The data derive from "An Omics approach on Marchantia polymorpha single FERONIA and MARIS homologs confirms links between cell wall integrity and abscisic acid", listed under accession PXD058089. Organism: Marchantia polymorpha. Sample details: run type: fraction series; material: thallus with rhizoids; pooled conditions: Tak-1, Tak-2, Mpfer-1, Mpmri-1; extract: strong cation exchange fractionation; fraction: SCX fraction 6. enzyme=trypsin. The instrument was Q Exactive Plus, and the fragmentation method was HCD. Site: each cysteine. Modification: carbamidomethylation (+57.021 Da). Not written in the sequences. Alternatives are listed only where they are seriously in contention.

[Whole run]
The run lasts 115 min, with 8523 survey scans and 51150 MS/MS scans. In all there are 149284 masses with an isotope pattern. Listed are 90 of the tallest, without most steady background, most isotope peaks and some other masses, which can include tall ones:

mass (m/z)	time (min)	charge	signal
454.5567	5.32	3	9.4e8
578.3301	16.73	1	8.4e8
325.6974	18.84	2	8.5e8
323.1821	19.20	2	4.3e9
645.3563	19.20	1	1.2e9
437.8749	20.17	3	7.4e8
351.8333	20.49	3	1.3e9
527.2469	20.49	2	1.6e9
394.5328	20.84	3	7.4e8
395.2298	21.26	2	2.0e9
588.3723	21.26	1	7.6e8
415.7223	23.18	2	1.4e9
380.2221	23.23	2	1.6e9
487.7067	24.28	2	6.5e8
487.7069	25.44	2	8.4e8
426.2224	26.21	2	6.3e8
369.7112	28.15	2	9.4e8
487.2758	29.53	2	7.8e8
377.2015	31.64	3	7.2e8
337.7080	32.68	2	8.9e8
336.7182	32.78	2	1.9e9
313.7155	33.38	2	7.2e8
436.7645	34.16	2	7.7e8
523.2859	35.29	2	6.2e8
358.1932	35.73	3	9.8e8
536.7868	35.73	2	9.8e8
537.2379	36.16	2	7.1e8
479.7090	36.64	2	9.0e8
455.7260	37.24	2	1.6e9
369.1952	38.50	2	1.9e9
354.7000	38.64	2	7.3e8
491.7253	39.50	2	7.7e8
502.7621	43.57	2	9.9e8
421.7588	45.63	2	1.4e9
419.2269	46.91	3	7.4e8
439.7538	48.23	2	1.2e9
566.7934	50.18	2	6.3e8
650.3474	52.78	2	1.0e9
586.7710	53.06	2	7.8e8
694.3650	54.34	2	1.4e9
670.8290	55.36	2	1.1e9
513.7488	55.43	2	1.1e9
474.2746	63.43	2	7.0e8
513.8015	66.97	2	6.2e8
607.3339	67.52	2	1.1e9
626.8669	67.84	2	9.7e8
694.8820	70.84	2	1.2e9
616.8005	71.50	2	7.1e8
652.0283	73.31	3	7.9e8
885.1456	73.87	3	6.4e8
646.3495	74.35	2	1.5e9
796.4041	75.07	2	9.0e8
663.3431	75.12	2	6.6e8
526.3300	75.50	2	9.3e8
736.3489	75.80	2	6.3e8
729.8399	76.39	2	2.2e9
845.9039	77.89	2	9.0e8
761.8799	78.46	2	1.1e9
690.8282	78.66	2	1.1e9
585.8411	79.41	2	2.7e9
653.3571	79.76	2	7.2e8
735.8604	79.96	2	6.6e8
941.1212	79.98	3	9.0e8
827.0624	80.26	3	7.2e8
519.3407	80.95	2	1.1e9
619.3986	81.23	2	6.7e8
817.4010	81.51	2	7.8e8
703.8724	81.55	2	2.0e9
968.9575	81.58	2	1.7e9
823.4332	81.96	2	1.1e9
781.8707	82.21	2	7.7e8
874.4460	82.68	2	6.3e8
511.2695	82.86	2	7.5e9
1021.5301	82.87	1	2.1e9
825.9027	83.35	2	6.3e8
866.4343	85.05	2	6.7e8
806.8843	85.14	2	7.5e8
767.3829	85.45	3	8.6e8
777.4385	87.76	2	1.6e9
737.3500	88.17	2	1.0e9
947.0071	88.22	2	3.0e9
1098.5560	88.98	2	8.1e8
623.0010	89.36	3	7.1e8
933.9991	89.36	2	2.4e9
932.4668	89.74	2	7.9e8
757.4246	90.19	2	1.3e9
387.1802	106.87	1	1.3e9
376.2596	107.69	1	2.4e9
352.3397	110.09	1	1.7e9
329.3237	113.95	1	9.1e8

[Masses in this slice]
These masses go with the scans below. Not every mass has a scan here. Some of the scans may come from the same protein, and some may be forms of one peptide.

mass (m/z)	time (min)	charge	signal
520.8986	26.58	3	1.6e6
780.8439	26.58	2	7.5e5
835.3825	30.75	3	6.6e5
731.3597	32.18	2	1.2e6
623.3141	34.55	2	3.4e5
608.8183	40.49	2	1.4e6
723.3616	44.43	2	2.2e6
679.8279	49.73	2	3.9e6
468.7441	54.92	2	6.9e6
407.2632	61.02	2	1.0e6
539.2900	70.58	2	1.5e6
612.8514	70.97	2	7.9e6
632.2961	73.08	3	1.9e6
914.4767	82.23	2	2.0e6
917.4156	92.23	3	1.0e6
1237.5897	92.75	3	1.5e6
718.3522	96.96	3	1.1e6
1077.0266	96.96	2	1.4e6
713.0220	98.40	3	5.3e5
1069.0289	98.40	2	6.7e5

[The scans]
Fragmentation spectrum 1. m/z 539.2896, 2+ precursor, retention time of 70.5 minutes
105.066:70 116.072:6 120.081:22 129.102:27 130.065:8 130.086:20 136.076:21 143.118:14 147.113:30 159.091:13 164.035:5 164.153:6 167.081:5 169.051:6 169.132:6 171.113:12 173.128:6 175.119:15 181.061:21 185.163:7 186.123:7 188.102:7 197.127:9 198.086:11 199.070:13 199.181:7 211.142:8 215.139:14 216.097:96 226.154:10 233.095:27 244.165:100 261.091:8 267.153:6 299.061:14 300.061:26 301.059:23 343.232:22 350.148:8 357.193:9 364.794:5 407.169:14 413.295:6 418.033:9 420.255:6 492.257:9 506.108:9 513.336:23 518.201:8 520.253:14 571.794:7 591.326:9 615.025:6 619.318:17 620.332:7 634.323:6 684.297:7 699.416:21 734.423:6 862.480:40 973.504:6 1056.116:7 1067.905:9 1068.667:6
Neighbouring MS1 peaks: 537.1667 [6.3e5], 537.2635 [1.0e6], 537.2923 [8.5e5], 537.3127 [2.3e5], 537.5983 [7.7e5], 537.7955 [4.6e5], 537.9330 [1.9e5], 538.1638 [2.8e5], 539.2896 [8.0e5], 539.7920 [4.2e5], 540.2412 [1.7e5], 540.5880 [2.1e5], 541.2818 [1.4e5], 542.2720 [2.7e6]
Assignments:
129.102: y1-H2O
130.086: y1-NH3
136.076: Y immonium
143.118: internal-GI-CO
147.113: y1
159.091: W immonium
169.132: internal-VP-CO
171.113: internal-GI
188.102: a2
197.127: internal-VP
198.086: b2-H2O
199.070: b2-NH3
216.097: b2
226.154: y2-H2O
244.165: y2
343.232: y3
350.148: internal-YW
357.193: internal-WGI
407.169: internal-YWG
513.336: y5
520.253: internal-YWGI
699.416: y6
862.480: y7
973.504: y8-NH3
Peptide call: SQYWGIVPK
Chance of being right: 99%

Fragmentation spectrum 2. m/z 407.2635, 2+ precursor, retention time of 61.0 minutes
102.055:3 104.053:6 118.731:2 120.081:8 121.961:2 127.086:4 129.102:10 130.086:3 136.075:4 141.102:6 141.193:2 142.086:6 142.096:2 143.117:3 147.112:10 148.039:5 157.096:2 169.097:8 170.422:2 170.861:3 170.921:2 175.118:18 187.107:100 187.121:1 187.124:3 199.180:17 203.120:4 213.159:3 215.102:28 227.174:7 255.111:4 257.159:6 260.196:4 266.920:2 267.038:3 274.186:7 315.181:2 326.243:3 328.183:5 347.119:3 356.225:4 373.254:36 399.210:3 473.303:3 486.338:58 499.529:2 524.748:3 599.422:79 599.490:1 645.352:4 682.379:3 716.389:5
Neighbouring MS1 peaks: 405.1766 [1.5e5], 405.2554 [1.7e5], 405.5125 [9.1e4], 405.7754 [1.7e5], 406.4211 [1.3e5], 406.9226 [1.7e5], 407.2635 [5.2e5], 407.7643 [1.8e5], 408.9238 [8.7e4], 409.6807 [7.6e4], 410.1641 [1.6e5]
Assignments:
175.118: y1
187.107: a2
199.180: internal-II-CO
213.159: internal-VI
215.102: b2
227.174: internal-II
257.159: y2-NH3
274.186: y2
326.243: internal-VII
328.183: b3
356.225: y3-NH3
373.254: y3
486.338: y4
599.422: y5
Peptide call: DVIIVVR
Chance of being right: 99%

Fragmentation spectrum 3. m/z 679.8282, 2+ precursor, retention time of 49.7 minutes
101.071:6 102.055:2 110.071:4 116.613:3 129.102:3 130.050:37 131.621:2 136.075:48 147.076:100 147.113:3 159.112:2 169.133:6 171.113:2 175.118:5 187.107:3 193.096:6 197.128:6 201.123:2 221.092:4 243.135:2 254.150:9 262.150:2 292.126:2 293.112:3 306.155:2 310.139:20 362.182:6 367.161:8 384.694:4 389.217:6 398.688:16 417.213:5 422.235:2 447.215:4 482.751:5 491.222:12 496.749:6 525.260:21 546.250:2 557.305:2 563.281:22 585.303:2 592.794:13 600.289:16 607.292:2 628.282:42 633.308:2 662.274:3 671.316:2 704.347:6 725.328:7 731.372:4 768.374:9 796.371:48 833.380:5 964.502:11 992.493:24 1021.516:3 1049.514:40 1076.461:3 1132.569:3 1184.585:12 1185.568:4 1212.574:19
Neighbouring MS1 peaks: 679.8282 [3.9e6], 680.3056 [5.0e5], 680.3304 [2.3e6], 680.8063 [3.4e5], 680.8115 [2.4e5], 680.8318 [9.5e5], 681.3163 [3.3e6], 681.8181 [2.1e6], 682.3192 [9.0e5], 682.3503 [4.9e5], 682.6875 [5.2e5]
Assignments:
101.071: Q immonium
102.055: E immonium
110.071: H immonium
130.050: y1-NH3
136.075: Y immonium
147.076: y1
193.096: internal-GY-CO
197.128: a2
221.092: internal-GY
254.150: internal-PVG
292.126: y2-H2O
293.112: y2-NH3
306.155: internal-HPA
310.139: y2
362.182: b3
367.161: y3
398.688: b7(2+)
417.213: internal-PVGY
422.235: internal-PAPVG
447.215: b8(2+)
491.222: b4
496.749: b9(2+)
525.260: b10(2+)
546.250: y5-NH3
563.281: y5
585.303: internal-PAPVGY
600.289: a5
628.282: b5
671.316: parent-NH3(2+)
725.328: b6
731.372: y7
768.374: a7
796.371: b7
964.502: a9
992.493: b9
1021.516: a10
1049.514: b10
1184.585: a11
1212.574: b11
Peptide call: (-17.03)-QLHEHPAPVGYQ
Chance of being right: 99%

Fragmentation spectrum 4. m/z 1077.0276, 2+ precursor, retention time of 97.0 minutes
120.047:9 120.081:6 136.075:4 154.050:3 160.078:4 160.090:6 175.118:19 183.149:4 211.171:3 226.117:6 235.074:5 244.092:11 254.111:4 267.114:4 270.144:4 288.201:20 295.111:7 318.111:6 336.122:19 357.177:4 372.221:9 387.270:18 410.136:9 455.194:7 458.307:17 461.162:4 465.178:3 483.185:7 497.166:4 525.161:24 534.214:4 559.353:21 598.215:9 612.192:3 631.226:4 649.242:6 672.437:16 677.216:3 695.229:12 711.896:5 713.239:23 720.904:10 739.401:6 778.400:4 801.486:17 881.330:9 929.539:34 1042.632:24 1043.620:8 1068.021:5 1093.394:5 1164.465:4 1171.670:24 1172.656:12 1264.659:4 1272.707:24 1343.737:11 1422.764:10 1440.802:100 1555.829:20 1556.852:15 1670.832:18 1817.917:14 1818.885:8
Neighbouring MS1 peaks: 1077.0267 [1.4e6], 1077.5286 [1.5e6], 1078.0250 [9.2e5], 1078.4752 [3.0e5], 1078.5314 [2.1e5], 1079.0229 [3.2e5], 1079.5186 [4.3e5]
Assignments:
120.081: F immonium
175.118: y1
235.074: internal-SM(+15.99)
267.114: internal-M(+15.99)F-CO
270.144: internal-PAT
288.201: y2
295.111: internal-M(+15.99)F
318.111: b3-H2O
336.122: b3
387.270: y3
410.136: internal-M(+15.99)FD
455.194: a4
458.307: y4
465.178: b4-H2O
483.185: b4
497.166: internal-SM(+15.99)FD
525.161: internal-M(+15.99)FDD
534.214: b5-CH4SO
559.353: y5
598.215: b5
649.242: b6-CH4SO
672.437: y6
695.229: b6-H2O
711.896: y13-H2O(2+)
713.239: b6
720.904: y13(2+)
801.486: y7
881.330: b8
929.539: y8
1042.632: y9
1068.021: parent-H2O(2+)
1171.670: y10
1272.707: y11
1343.737: y12
1440.802: y13
1555.829: y14
1817.917: y16
Peptide call: TSM(+15.99)FDDPATEIQELTAVIR
Chance of being right: 99%

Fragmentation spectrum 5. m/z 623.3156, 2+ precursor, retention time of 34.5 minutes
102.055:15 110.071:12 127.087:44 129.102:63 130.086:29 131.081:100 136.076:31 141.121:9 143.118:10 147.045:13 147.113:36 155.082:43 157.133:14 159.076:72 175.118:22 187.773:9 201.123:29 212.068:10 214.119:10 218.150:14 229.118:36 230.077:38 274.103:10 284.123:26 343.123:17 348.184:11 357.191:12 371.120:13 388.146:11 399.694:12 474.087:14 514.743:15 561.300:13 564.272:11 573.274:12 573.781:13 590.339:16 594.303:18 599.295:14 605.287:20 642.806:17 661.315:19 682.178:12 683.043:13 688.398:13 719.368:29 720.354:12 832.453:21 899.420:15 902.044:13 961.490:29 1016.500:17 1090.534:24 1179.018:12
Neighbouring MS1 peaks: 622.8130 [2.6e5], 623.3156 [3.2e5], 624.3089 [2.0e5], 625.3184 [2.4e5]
Assignments:
102.055: E immonium
127.087: a2
129.102: y1-H2O
130.086: y1-NH3
147.113: y1
155.082: b2
284.123: b3
357.191: internal-PMK
590.339: y5
594.303: y10(2+)
719.368: y6
832.453: y7
961.490: y8
1090.534: y9
Peptide call: GPEELESPMKK at M+1
Chance of being right: 99%

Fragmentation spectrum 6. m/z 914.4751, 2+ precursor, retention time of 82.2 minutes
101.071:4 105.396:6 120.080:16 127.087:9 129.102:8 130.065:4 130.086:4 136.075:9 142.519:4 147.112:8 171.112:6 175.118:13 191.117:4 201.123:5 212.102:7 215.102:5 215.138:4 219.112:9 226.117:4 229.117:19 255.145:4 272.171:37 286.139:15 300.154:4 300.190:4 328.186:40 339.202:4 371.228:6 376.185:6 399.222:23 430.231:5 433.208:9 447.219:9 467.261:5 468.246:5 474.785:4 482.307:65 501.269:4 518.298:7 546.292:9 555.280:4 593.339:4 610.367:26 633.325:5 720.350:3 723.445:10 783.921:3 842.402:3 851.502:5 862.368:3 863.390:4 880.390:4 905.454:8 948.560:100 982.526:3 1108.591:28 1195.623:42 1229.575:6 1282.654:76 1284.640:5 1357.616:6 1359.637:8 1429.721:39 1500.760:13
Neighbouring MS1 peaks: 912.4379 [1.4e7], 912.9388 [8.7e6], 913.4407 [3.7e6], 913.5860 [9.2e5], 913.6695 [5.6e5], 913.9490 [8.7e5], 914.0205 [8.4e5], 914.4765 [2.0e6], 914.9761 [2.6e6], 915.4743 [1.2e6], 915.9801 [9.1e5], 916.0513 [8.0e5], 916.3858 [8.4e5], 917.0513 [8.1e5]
Assignments:
101.071: Q immonium
120.080: F immonium
171.112: internal-VA
175.118: y1
191.117: internal-AF-CO
201.123: a2
215.102: internal-DV
219.112: internal-AF
226.117: internal-PQ
229.117: b2
255.145: y2-NH3
272.171: y2
286.139: internal-DVA
300.190: a3
328.186: b3
339.202: internal-PQL
371.228: a4
399.222: b4
433.208: internal-DVAF
467.261: internal-PQLQ
474.785: y8(2+)
482.307: y4
518.298: a5
546.292: b5
593.339: y5-NH3
610.367: y5
633.325: b6
720.350: b7
723.445: y6
851.502: y7
862.368: b8-H2O
880.390: b8
948.560: y8
1108.591: y9
1195.623: y10
1282.654: y11
1429.721: y12
1500.760: y13
Peptide call: LDVAFSSCPQLQPLPR
Chance of being right: 99%

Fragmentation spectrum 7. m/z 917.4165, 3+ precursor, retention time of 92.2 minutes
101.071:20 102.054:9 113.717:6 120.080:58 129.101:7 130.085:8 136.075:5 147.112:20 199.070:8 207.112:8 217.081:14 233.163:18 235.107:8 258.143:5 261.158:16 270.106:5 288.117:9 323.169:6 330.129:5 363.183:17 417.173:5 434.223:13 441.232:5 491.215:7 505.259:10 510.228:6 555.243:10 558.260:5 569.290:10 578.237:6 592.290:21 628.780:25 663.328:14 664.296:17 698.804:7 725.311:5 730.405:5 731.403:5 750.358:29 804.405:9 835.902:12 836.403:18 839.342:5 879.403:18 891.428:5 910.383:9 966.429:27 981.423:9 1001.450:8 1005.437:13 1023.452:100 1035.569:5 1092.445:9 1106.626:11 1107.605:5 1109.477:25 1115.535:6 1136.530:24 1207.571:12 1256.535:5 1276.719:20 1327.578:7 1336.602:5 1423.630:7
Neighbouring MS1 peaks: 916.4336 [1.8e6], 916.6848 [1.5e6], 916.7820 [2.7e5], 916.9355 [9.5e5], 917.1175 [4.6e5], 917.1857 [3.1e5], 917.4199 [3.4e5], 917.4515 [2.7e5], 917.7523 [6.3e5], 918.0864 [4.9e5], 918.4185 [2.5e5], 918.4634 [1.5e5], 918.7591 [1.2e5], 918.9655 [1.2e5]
Assignments:
101.071: Q immonium
102.054: E immonium
120.080: F immonium
129.101: y1-H2O
130.085: y1-NH3
147.112: y1
199.070: internal-SE-H2O
217.081: internal-SE
233.163: a2
258.143: y2-H2O
261.158: b2
270.106: internal-ASE-H2O
288.117: internal-ASE
363.183: y3
434.223: y4
505.259: y5
578.237: b5
592.290: y6
663.328: y7
725.311: b6
750.358: y8
839.342: b7
879.403: y9
910.383: b8
966.429: y10
981.423: b9
1005.437: y11-H2O
1023.452: y11
1092.445: b10-NH3
1109.477: b10
1136.530: y12
1207.571: y13
1256.535: b11
1327.578: b12
1336.602: y14
1423.630: y15
Peptide call: FLSDDFNAAQFASEALGSESASAASEK
Chance of being right: 99%

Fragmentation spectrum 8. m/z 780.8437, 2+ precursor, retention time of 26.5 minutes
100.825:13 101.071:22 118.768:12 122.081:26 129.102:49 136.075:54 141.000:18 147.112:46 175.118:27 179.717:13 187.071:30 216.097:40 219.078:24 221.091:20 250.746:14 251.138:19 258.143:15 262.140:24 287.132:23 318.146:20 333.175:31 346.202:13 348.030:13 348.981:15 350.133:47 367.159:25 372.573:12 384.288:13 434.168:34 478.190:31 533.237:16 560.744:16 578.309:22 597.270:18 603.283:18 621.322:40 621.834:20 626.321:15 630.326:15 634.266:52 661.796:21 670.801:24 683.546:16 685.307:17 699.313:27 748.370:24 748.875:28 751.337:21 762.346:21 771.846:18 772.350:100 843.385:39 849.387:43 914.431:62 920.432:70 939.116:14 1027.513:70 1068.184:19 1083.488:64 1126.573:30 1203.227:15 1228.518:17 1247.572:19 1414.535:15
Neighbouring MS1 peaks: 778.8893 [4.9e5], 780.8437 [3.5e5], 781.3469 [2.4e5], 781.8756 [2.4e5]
Assignments:
101.071: Q immonium
129.102: y1-H2O
136.075: Y immonium
147.112: y1
221.091: b2
262.140: y2
333.175: y3
350.133: b3
478.190: b4
533.237: y10-H2O(2+)
597.270: y11-H2O(2+)
634.266: y6
661.796: y12-H2O(2+)
670.801: y12(2+)
699.313: y13(2+)
849.387: y8
920.432: y9
1083.488: y10
1228.518: b11
Peptide call: YGEQYASKGEDADK
Chance of being right: 99%
Likely co-fragmented peptide: SQAM(+15.99)VLAASNADHTK, charge 2, m/z 780.38; its peaks: b2 216.097, b3 287.132, b4 434.168, y7 772.350, y9 914.431, y10 1027.513, y11 1126.573

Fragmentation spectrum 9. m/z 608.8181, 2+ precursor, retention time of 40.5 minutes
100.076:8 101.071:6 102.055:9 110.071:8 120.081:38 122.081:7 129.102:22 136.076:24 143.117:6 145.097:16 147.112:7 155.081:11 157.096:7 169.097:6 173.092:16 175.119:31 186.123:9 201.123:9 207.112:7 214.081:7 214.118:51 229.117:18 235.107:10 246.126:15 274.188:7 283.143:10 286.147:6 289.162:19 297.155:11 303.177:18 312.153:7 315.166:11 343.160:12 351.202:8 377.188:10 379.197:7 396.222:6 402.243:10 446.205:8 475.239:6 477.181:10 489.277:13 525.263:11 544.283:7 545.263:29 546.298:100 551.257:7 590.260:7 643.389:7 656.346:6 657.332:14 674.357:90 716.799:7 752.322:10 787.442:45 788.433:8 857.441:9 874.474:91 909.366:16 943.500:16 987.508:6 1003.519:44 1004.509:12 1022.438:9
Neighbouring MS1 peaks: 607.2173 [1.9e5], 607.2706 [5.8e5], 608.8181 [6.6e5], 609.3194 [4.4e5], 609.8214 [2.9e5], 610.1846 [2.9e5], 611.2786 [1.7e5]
Assignments:
101.071: Q immonium
102.055: E immonium
129.102: internal-GV-CO
157.096: internal-GV
175.119: y1
186.123: a3
201.123: internal-SL
214.118: b3
229.117: internal-VE
286.147: y2-NH3
303.177: y2
315.166: a4
343.160: b4
402.243: y3
489.277: y4
525.263: b6-H2O
546.298: y5
656.346: y6-H2O
657.332: y6-NH3
674.357: y6
787.442: y7
857.441: y8-NH3
874.474: y8
1003.519: y9
Peptide call: GGVESLQGSVQR
Chance of being right: 99%

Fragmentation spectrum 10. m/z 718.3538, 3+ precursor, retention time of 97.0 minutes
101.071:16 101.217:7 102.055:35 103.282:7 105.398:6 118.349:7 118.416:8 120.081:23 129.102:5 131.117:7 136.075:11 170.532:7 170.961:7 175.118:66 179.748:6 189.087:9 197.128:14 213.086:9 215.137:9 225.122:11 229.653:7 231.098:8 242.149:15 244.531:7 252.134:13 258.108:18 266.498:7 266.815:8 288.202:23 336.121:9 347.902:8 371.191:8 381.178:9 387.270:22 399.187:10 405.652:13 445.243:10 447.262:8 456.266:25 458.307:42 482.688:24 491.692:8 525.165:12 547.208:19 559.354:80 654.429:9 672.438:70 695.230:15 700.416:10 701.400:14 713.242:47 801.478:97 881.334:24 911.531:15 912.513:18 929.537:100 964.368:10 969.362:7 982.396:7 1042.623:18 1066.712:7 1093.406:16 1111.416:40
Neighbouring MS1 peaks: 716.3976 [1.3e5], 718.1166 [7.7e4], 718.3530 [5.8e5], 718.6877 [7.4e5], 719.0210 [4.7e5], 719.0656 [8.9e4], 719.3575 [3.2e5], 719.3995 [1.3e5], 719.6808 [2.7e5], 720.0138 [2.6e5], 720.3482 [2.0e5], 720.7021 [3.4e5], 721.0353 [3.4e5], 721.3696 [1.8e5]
Same neutral mass as scan 4, in a different charge state and at about the same time. The peaks in common include that scan's y2, y3, y4, y5, y6, y7, y8 and y9.
Assignments:
101.071: Q immonium
102.055: E immonium
120.081: F immonium
175.118: y1
189.087: b2
197.128: internal-LT-H2O
213.086: internal-DP
215.137: internal-LT
231.098: internal-TE
242.149: internal-IQ
258.108: internal-QE
288.202: y2
336.121: b3
371.191: internal-EIQ
387.270: y3
399.187: internal-PATE
456.266: y8-H2O(2+)
458.307: y4
525.165: internal-M(+15.99)FDD
559.354: y5
654.429: y6-H2O
672.438: y6
695.230: b6-H2O
713.242: b6
801.478: y7
881.334: b8
911.531: y8-H2O
912.513: y8-NH3
929.537: y8
964.368: b9-H2O
1042.623: y9
1093.406: b10-H2O
1111.416: b10
Peptide call: TSM(+15.99)FDDPATEIQELTAVIR
Chance of being right: 99%

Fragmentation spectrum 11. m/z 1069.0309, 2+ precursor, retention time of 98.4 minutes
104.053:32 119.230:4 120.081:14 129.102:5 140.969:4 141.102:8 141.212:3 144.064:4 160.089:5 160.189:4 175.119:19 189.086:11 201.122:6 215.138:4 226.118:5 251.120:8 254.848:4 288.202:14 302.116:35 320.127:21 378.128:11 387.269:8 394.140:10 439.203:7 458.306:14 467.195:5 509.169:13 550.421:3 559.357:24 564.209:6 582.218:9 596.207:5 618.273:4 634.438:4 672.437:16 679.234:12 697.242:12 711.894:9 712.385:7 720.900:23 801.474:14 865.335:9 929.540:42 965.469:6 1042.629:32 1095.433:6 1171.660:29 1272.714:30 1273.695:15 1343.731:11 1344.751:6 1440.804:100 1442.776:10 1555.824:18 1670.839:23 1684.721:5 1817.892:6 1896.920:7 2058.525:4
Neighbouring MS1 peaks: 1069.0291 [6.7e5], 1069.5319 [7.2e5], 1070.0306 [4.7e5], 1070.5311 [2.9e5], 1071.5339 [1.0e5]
Relative to scan 10, the neutral mass is about 15.99 Da lighter. Shared peaks include that scan's y2, y3, y4, y5, y6, y7, y8 and y9. Moved by the same mass: scan 10's b3 to 320.127, b6 to 697.242, b8 to 865.335, b10 to 1095.433.
Assignments:
104.053: M immonium
120.081: F immonium
175.119: y1
189.086: b2
215.138: internal-LT
288.202: y2
302.116: b3-H2O
320.127: b3
378.128: internal-FDD
387.269: y3
394.140: internal-MFD
458.306: y4
467.195: b4
509.169: internal-MFDD
559.357: y5
564.209: b5-H2O
582.218: b5
672.437: y6
679.234: b6-H2O
697.242: b6
711.894: y13-H2O(2+)
712.385: y13-NH3(2+)
720.900: y13(2+)
801.474: y7
865.335: b8
929.540: y8
1042.629: y9
1095.433: b10
1171.660: y10
1272.714: y11
1343.731: y12
1440.804: y13
1555.824: y14
1670.839: y15
1817.892: y16
Peptide call: TSMFDDPATEIQELTAVIR
Chance of being right: 99%

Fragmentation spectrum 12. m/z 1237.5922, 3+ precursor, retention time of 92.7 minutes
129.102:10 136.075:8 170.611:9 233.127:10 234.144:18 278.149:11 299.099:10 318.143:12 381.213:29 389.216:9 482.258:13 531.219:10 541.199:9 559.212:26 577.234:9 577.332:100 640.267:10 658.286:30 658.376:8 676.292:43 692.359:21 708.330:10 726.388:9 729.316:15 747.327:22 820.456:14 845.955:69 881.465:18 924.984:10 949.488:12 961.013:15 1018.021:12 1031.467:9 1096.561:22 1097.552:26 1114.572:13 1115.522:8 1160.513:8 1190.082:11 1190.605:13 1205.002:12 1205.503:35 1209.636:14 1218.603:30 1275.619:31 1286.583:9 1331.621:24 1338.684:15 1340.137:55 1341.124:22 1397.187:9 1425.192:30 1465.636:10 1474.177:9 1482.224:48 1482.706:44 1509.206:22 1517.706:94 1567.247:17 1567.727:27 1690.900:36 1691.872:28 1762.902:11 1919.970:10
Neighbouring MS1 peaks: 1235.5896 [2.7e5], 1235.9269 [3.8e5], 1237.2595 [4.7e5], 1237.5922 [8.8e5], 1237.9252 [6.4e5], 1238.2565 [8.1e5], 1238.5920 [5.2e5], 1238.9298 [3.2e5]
Assignments:
129.102: y1-H2O
136.075: Y immonium
234.144: y2
299.099: b4-H2O
318.143: internal-GPY
381.213: y3
482.258: internal-PAALE
559.212: b6-H2O
577.332: y5
658.286: b7-H2O
676.292: b7
692.359: y6
726.388: y12(2+)
729.316: b8-H2O
747.327: b8
820.456: y7
845.955: y15(2+)
881.465: y16(2+)
924.984: y17(2+)
949.488: y8
1018.021: y19(2+)
1031.467: b11
1096.561: y9
1160.513: b12
1190.082: y23(2+)
1209.636: y10
1218.603: y24(2+)
1275.619: y25(2+)
1331.621: y26-NH3(2+)
1338.684: y11
1340.137: y26(2+)
1425.192: y28(2+)
1482.224: y29(2+)
1509.206: y30-NH3(2+)
1517.706: y30(2+)
1567.247: y31(2+)
1690.900: y15
Peptide call: DGSGPYVANGIENGGESADASAPAALELFEKDPVFSK at M+1
Chance of being right: 99%

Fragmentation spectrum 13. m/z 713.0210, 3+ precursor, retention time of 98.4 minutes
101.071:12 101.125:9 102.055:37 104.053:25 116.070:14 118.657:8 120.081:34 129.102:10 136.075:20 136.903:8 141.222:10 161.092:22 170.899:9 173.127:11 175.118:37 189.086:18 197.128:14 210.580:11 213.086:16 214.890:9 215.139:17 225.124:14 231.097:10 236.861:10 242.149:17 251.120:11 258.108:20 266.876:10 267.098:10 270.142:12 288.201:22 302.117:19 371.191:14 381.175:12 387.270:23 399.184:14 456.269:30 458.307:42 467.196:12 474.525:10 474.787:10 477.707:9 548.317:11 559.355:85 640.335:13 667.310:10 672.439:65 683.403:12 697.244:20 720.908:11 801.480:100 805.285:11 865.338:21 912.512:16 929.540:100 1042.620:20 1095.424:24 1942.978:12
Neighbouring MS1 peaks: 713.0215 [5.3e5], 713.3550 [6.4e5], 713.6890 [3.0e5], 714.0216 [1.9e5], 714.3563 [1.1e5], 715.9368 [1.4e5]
The same neutral mass as scan 11, at another charge and at about the same time. Shared peaks include that scan's y3, y4, y5, y6, y7, y8, y9 and y13(2+).
Assignments:
101.071: Q immonium
102.055: E immonium
104.053: M immonium
120.081: F immonium
161.092: a2
175.118: y1
189.086: b2
197.128: internal-LT-H2O
213.086: internal-DP
215.139: internal-LT
231.097: internal-TE
242.149: internal-IQ
258.108: internal-QE
270.142: internal-PAT
288.201: y2
302.117: b3-H2O
371.191: internal-EIQ
387.270: y3
399.184: internal-PATE
456.269: y8-H2O(2+)
458.307: y4
467.196: b4
559.355: y5
672.439: y6
697.244: b6
720.908: y13(2+)
801.480: y7
865.338: b8
912.512: y8-NH3
929.540: y8
1042.620: y9
1095.424: b10
Peptide call: TSMFDDPATEIQELTAVIR
Chance of being right: 99%

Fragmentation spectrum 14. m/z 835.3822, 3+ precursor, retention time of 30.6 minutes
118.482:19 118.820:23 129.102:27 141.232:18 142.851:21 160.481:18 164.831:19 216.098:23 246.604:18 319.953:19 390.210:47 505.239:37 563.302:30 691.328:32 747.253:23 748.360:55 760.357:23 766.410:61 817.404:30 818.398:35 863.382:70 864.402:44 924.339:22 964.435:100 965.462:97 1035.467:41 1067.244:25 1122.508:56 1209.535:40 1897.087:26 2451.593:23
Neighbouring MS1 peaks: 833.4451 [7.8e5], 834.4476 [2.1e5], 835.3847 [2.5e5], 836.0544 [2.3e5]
Assignments:
216.098: internal-SQ
390.210: y4
505.239: y5
691.328: y7
748.360: y8
863.382: y9
964.435: y10
965.462: b10
1035.467: y11
1122.508: y12
1209.535: y13
Peptide call: KSQAFSGSATNSQSSATN(+0.98)GSVDGSAR at M+1
Chance of being right: 90%

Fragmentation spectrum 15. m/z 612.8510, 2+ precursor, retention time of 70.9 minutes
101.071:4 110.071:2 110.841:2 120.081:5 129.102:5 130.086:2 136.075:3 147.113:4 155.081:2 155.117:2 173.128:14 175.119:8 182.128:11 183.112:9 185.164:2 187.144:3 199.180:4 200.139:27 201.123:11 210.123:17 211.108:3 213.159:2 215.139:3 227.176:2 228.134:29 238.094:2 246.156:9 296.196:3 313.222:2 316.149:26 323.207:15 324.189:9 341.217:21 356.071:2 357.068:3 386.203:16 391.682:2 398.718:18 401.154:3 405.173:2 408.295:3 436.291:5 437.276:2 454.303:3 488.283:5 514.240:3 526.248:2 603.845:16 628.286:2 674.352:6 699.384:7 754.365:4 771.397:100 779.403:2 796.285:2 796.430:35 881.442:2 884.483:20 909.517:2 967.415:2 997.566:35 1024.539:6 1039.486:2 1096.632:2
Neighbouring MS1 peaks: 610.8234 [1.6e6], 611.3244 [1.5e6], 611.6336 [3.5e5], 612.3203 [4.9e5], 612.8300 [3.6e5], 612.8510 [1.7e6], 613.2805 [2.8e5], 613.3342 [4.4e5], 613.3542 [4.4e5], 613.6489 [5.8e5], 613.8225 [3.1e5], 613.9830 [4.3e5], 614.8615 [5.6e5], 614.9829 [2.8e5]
Assignments:
101.071: a1
155.081: internal-PG
175.119: y1
185.164: internal-VI-CO
199.180: internal-II-CO
200.139: a2
210.123: b2-H2O
211.108: b2-NH3
213.159: internal-VI
227.176: internal-II
228.134: b2
246.156: y2
313.222: a3
323.207: b3-H2O
324.189: b3-NH3
341.217: b3
386.203: y7(2+)
436.291: b4-H2O
437.276: b4-NH3
454.303: b4
488.283: y4
526.248: internal-PGELE
603.845: parent-H2O(2+)
674.352: y6
754.365: y7-NH3
771.397: y7
884.483: y8
997.566: y9
1096.632: y10
Peptide call: QVIIPGELEAR
Chance of being right: 99%

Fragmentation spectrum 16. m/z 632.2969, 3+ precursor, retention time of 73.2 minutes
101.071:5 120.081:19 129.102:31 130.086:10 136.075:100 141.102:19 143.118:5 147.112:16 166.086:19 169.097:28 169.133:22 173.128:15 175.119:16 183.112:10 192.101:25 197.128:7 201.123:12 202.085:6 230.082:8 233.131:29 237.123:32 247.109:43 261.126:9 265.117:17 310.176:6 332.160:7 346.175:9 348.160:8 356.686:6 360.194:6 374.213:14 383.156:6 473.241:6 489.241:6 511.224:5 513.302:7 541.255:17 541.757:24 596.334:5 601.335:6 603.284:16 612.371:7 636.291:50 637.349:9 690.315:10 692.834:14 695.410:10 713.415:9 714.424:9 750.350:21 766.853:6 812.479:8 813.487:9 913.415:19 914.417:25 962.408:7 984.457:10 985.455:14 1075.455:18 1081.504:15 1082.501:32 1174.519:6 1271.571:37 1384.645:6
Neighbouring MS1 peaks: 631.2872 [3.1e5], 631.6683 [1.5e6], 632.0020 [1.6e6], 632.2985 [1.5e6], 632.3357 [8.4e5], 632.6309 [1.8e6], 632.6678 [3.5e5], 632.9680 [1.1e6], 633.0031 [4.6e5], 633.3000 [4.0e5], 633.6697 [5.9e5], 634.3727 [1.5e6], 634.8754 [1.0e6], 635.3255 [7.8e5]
Assignments:
129.102: y1-H2O
130.086: y1-NH3
136.075: Y immonium
147.112: y1
237.123: y3(2+)
247.109: b2-H2O
265.117: b2
310.176: y2
346.175: b3-H2O
348.160: internal-TVM(+15.99)
356.686: y5-H2O(2+)
360.194: internal-VM(+15.99)L
473.241: y3
511.224: b4
601.335: y4
636.291: y10(2+)
692.834: y11(2+)
1075.455: y8
1174.519: y9
1271.571: y10
1384.645: y11
Peptide call: YTVM(+15.99)LPVDDDEKYYK
Chance of being right: 99%

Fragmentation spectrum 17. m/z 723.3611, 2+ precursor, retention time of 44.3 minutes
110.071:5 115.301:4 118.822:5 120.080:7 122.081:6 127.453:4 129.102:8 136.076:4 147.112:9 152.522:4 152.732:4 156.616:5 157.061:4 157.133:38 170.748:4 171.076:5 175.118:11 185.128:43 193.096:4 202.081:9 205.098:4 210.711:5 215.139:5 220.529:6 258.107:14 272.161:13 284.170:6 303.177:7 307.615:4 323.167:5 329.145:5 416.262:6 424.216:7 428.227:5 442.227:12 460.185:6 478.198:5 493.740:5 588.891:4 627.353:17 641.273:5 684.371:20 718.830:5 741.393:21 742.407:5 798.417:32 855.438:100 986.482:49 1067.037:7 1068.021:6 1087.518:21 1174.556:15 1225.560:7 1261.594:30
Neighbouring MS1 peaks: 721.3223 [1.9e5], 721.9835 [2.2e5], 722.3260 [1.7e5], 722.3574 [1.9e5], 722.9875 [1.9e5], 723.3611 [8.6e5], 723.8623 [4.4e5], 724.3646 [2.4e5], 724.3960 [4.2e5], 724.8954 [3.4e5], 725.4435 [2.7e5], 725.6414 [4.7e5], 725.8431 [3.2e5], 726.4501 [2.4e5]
Assignments:
157.133: a2
175.118: y1
185.128: b2
272.161: b3
303.177: y2
416.262: y3
428.227: y10(2+)
442.227: b5-H2O
493.740: y11(2+)
627.353: y6
684.371: y7
741.393: y8
798.417: y9
855.438: y10
986.482: y11
1087.518: y12
1174.556: y13
1261.594: y14
Peptide call: AISSTMGGGGPGGIQR
Chance of being right: 99%

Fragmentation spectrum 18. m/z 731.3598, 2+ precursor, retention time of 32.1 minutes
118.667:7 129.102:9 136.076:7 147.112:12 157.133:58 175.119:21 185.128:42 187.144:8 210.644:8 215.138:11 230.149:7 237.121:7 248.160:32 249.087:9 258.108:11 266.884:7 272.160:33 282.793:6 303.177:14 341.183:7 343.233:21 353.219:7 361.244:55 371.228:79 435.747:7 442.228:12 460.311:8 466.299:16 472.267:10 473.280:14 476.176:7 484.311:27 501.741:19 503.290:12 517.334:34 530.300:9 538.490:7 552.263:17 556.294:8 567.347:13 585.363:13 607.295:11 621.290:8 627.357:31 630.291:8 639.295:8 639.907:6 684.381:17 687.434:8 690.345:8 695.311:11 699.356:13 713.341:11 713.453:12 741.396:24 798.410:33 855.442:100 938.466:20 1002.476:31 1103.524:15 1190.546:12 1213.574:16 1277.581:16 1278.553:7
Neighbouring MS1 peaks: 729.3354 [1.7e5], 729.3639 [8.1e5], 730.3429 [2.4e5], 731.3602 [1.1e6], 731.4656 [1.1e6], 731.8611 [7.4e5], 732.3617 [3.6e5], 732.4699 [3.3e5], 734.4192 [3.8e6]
Relative to scan 17, the neutral mass is about 16.00 Da heavier. Recurring here: that scan's b3, y1, y2, y6, y7, y8, y9 and y10. Moved by the same mass, divided by the ion's charge: that scan's y11 to 1002.476, y11(2+) to 501.741, y12 to 1103.524, y13 to 1190.546, y14 to 1277.581.
Assignments:
157.133: a2
175.119: y1
185.128: b2
272.160: b3
303.177: y2
341.183: b4-H2O
442.228: b5-H2O
473.280: y4
501.741: y11(2+)
530.300: y5
552.263: y12(2+)
607.295: y14-CH4SO(2+)
627.357: y6
630.291: y14-H2O(2+)
639.295: y14(2+)
684.381: y7
699.356: parent-CH4SO(2+)
741.396: y8
798.410: y9
855.442: y10
1002.476: y11
1103.524: y12
1190.546: y13
1277.581: y14
Peptide call: AISSTM(+15.99)GGGGPGGIQR
Chance of being right: 99%

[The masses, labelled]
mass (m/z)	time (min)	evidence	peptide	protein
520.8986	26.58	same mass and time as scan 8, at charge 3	YGEQYASKGEDADK	Sec23/Sec24 trunk domain-containing protein (A0A176VYY2)
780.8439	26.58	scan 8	YGEQYASKGEDADK	Sec23/Sec24 trunk domain-containing protein (A0A176VYY2)
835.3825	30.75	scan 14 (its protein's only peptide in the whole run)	KSQAFSGSATNSQSSATN(+0.98)GSVDGSAR at M+1	t-SNARE coiled-coil homology domain-containing protein (A0A176VPD5) (rests on one peptide)
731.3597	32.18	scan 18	AISSTM(+15.99)GGGGPGGIQR	Conserved oligomeric Golgi complex subunit 5 (A0A176VZR9)
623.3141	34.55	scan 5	GPEELESPMKK at M+1	Conserved oligomeric Golgi complex subunit 5 (A0A176VZR9)
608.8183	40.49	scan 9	GGVESLQGSVQR	Conserved oligomeric Golgi complex subunit 5 (A0A176VZR9)
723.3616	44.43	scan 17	AISSTMGGGGPGGIQR	Conserved oligomeric Golgi complex subunit 5 (A0A176VZR9)
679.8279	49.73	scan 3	(-17.03)-QLHEHPAPVGYQ	Ubiquinol oxidase (A0A176VYI1)
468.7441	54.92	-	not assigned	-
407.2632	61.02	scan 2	DVIIVVR	Ubiquinol oxidase (A0A176VYI1)
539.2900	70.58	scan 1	SQYWGIVPK	Ubiquinol oxidase (A0A176VYI1)
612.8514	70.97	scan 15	QVIIPGELEAR	Sec23/Sec24 trunk domain-containing protein (A0A176VYY2)
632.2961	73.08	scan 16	YTVM(+15.99)LPVDDDEKYYK	Sec23/Sec24 trunk domain-containing protein (A0A176VYY2)
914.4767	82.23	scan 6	LDVAFSSCPQLQPLPR	Sec23/Sec24 trunk domain-containing protein (A0A176VYY2)
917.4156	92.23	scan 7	FLSDDFNAAQFASEALGSESASAASEK	Conserved oligomeric Golgi complex subunit 5 (A0A176VZR9)
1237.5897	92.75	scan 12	DGSGPYVANGIENGGESADASAPAALELFEKDPVFSK at M+1	Conserved oligomeric Golgi complex subunit 5 (A0A176VZR9)
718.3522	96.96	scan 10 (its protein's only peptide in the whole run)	TSM(+15.99)FDDPATEIQELTAVIR	t-SNARE coiled-coil homology domain-containing protein (A0A176VPD5) (rests on one peptide)
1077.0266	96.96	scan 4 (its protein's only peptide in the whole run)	TSM(+15.99)FDDPATEIQELTAVIR	t-SNARE coiled-coil homology domain-containing protein (A0A176VPD5) (rests on one peptide)
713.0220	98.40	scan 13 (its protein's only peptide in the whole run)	TSMFDDPATEIQELTAVIR	t-SNARE coiled-coil homology domain-containing protein (A0A176VPD5) (rests on one peptide)
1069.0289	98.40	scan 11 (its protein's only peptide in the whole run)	TSMFDDPATEIQELTAVIR	t-SNARE coiled-coil homology domain-containing protein (A0A176VPD5) (rests on one peptide)

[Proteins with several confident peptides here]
- Scans 1, 2 and 3: 3 peptides of Ubiquinol oxidase (AXG93_4620s1360, A0A176VYI1). These scans cover residues 109-117, 320-326 and 348-359 of its 359 residues.
- Scans 4, 10, 11, 13 and 14: 2 peptides of t-SNARE coiled-coil homology domain-containing protein (AXG93_2117s1000, A0A176VPD5). These scans cover residues 260-285 and 327-345 of its 676 residues.
- Scans 5, 7, 9, 12, 17 and 18: 5 peptides of Conserved oligomeric Golgi complex subunit 5 (AXG93_2145s1930, A0A176VZR9). These scans cover residues 42-105, 147-158, 312-327 and 780-790 of its 958 residues.
- Scans 6, 8, 15 and 16: 4 peptides of Sec23/Sec24 trunk domain-containing protein (AXG93_4601s1180, A0A176VYY2). These scans cover residues 182-192, 294-307, 452-466 and 568-583 of its 755 residues.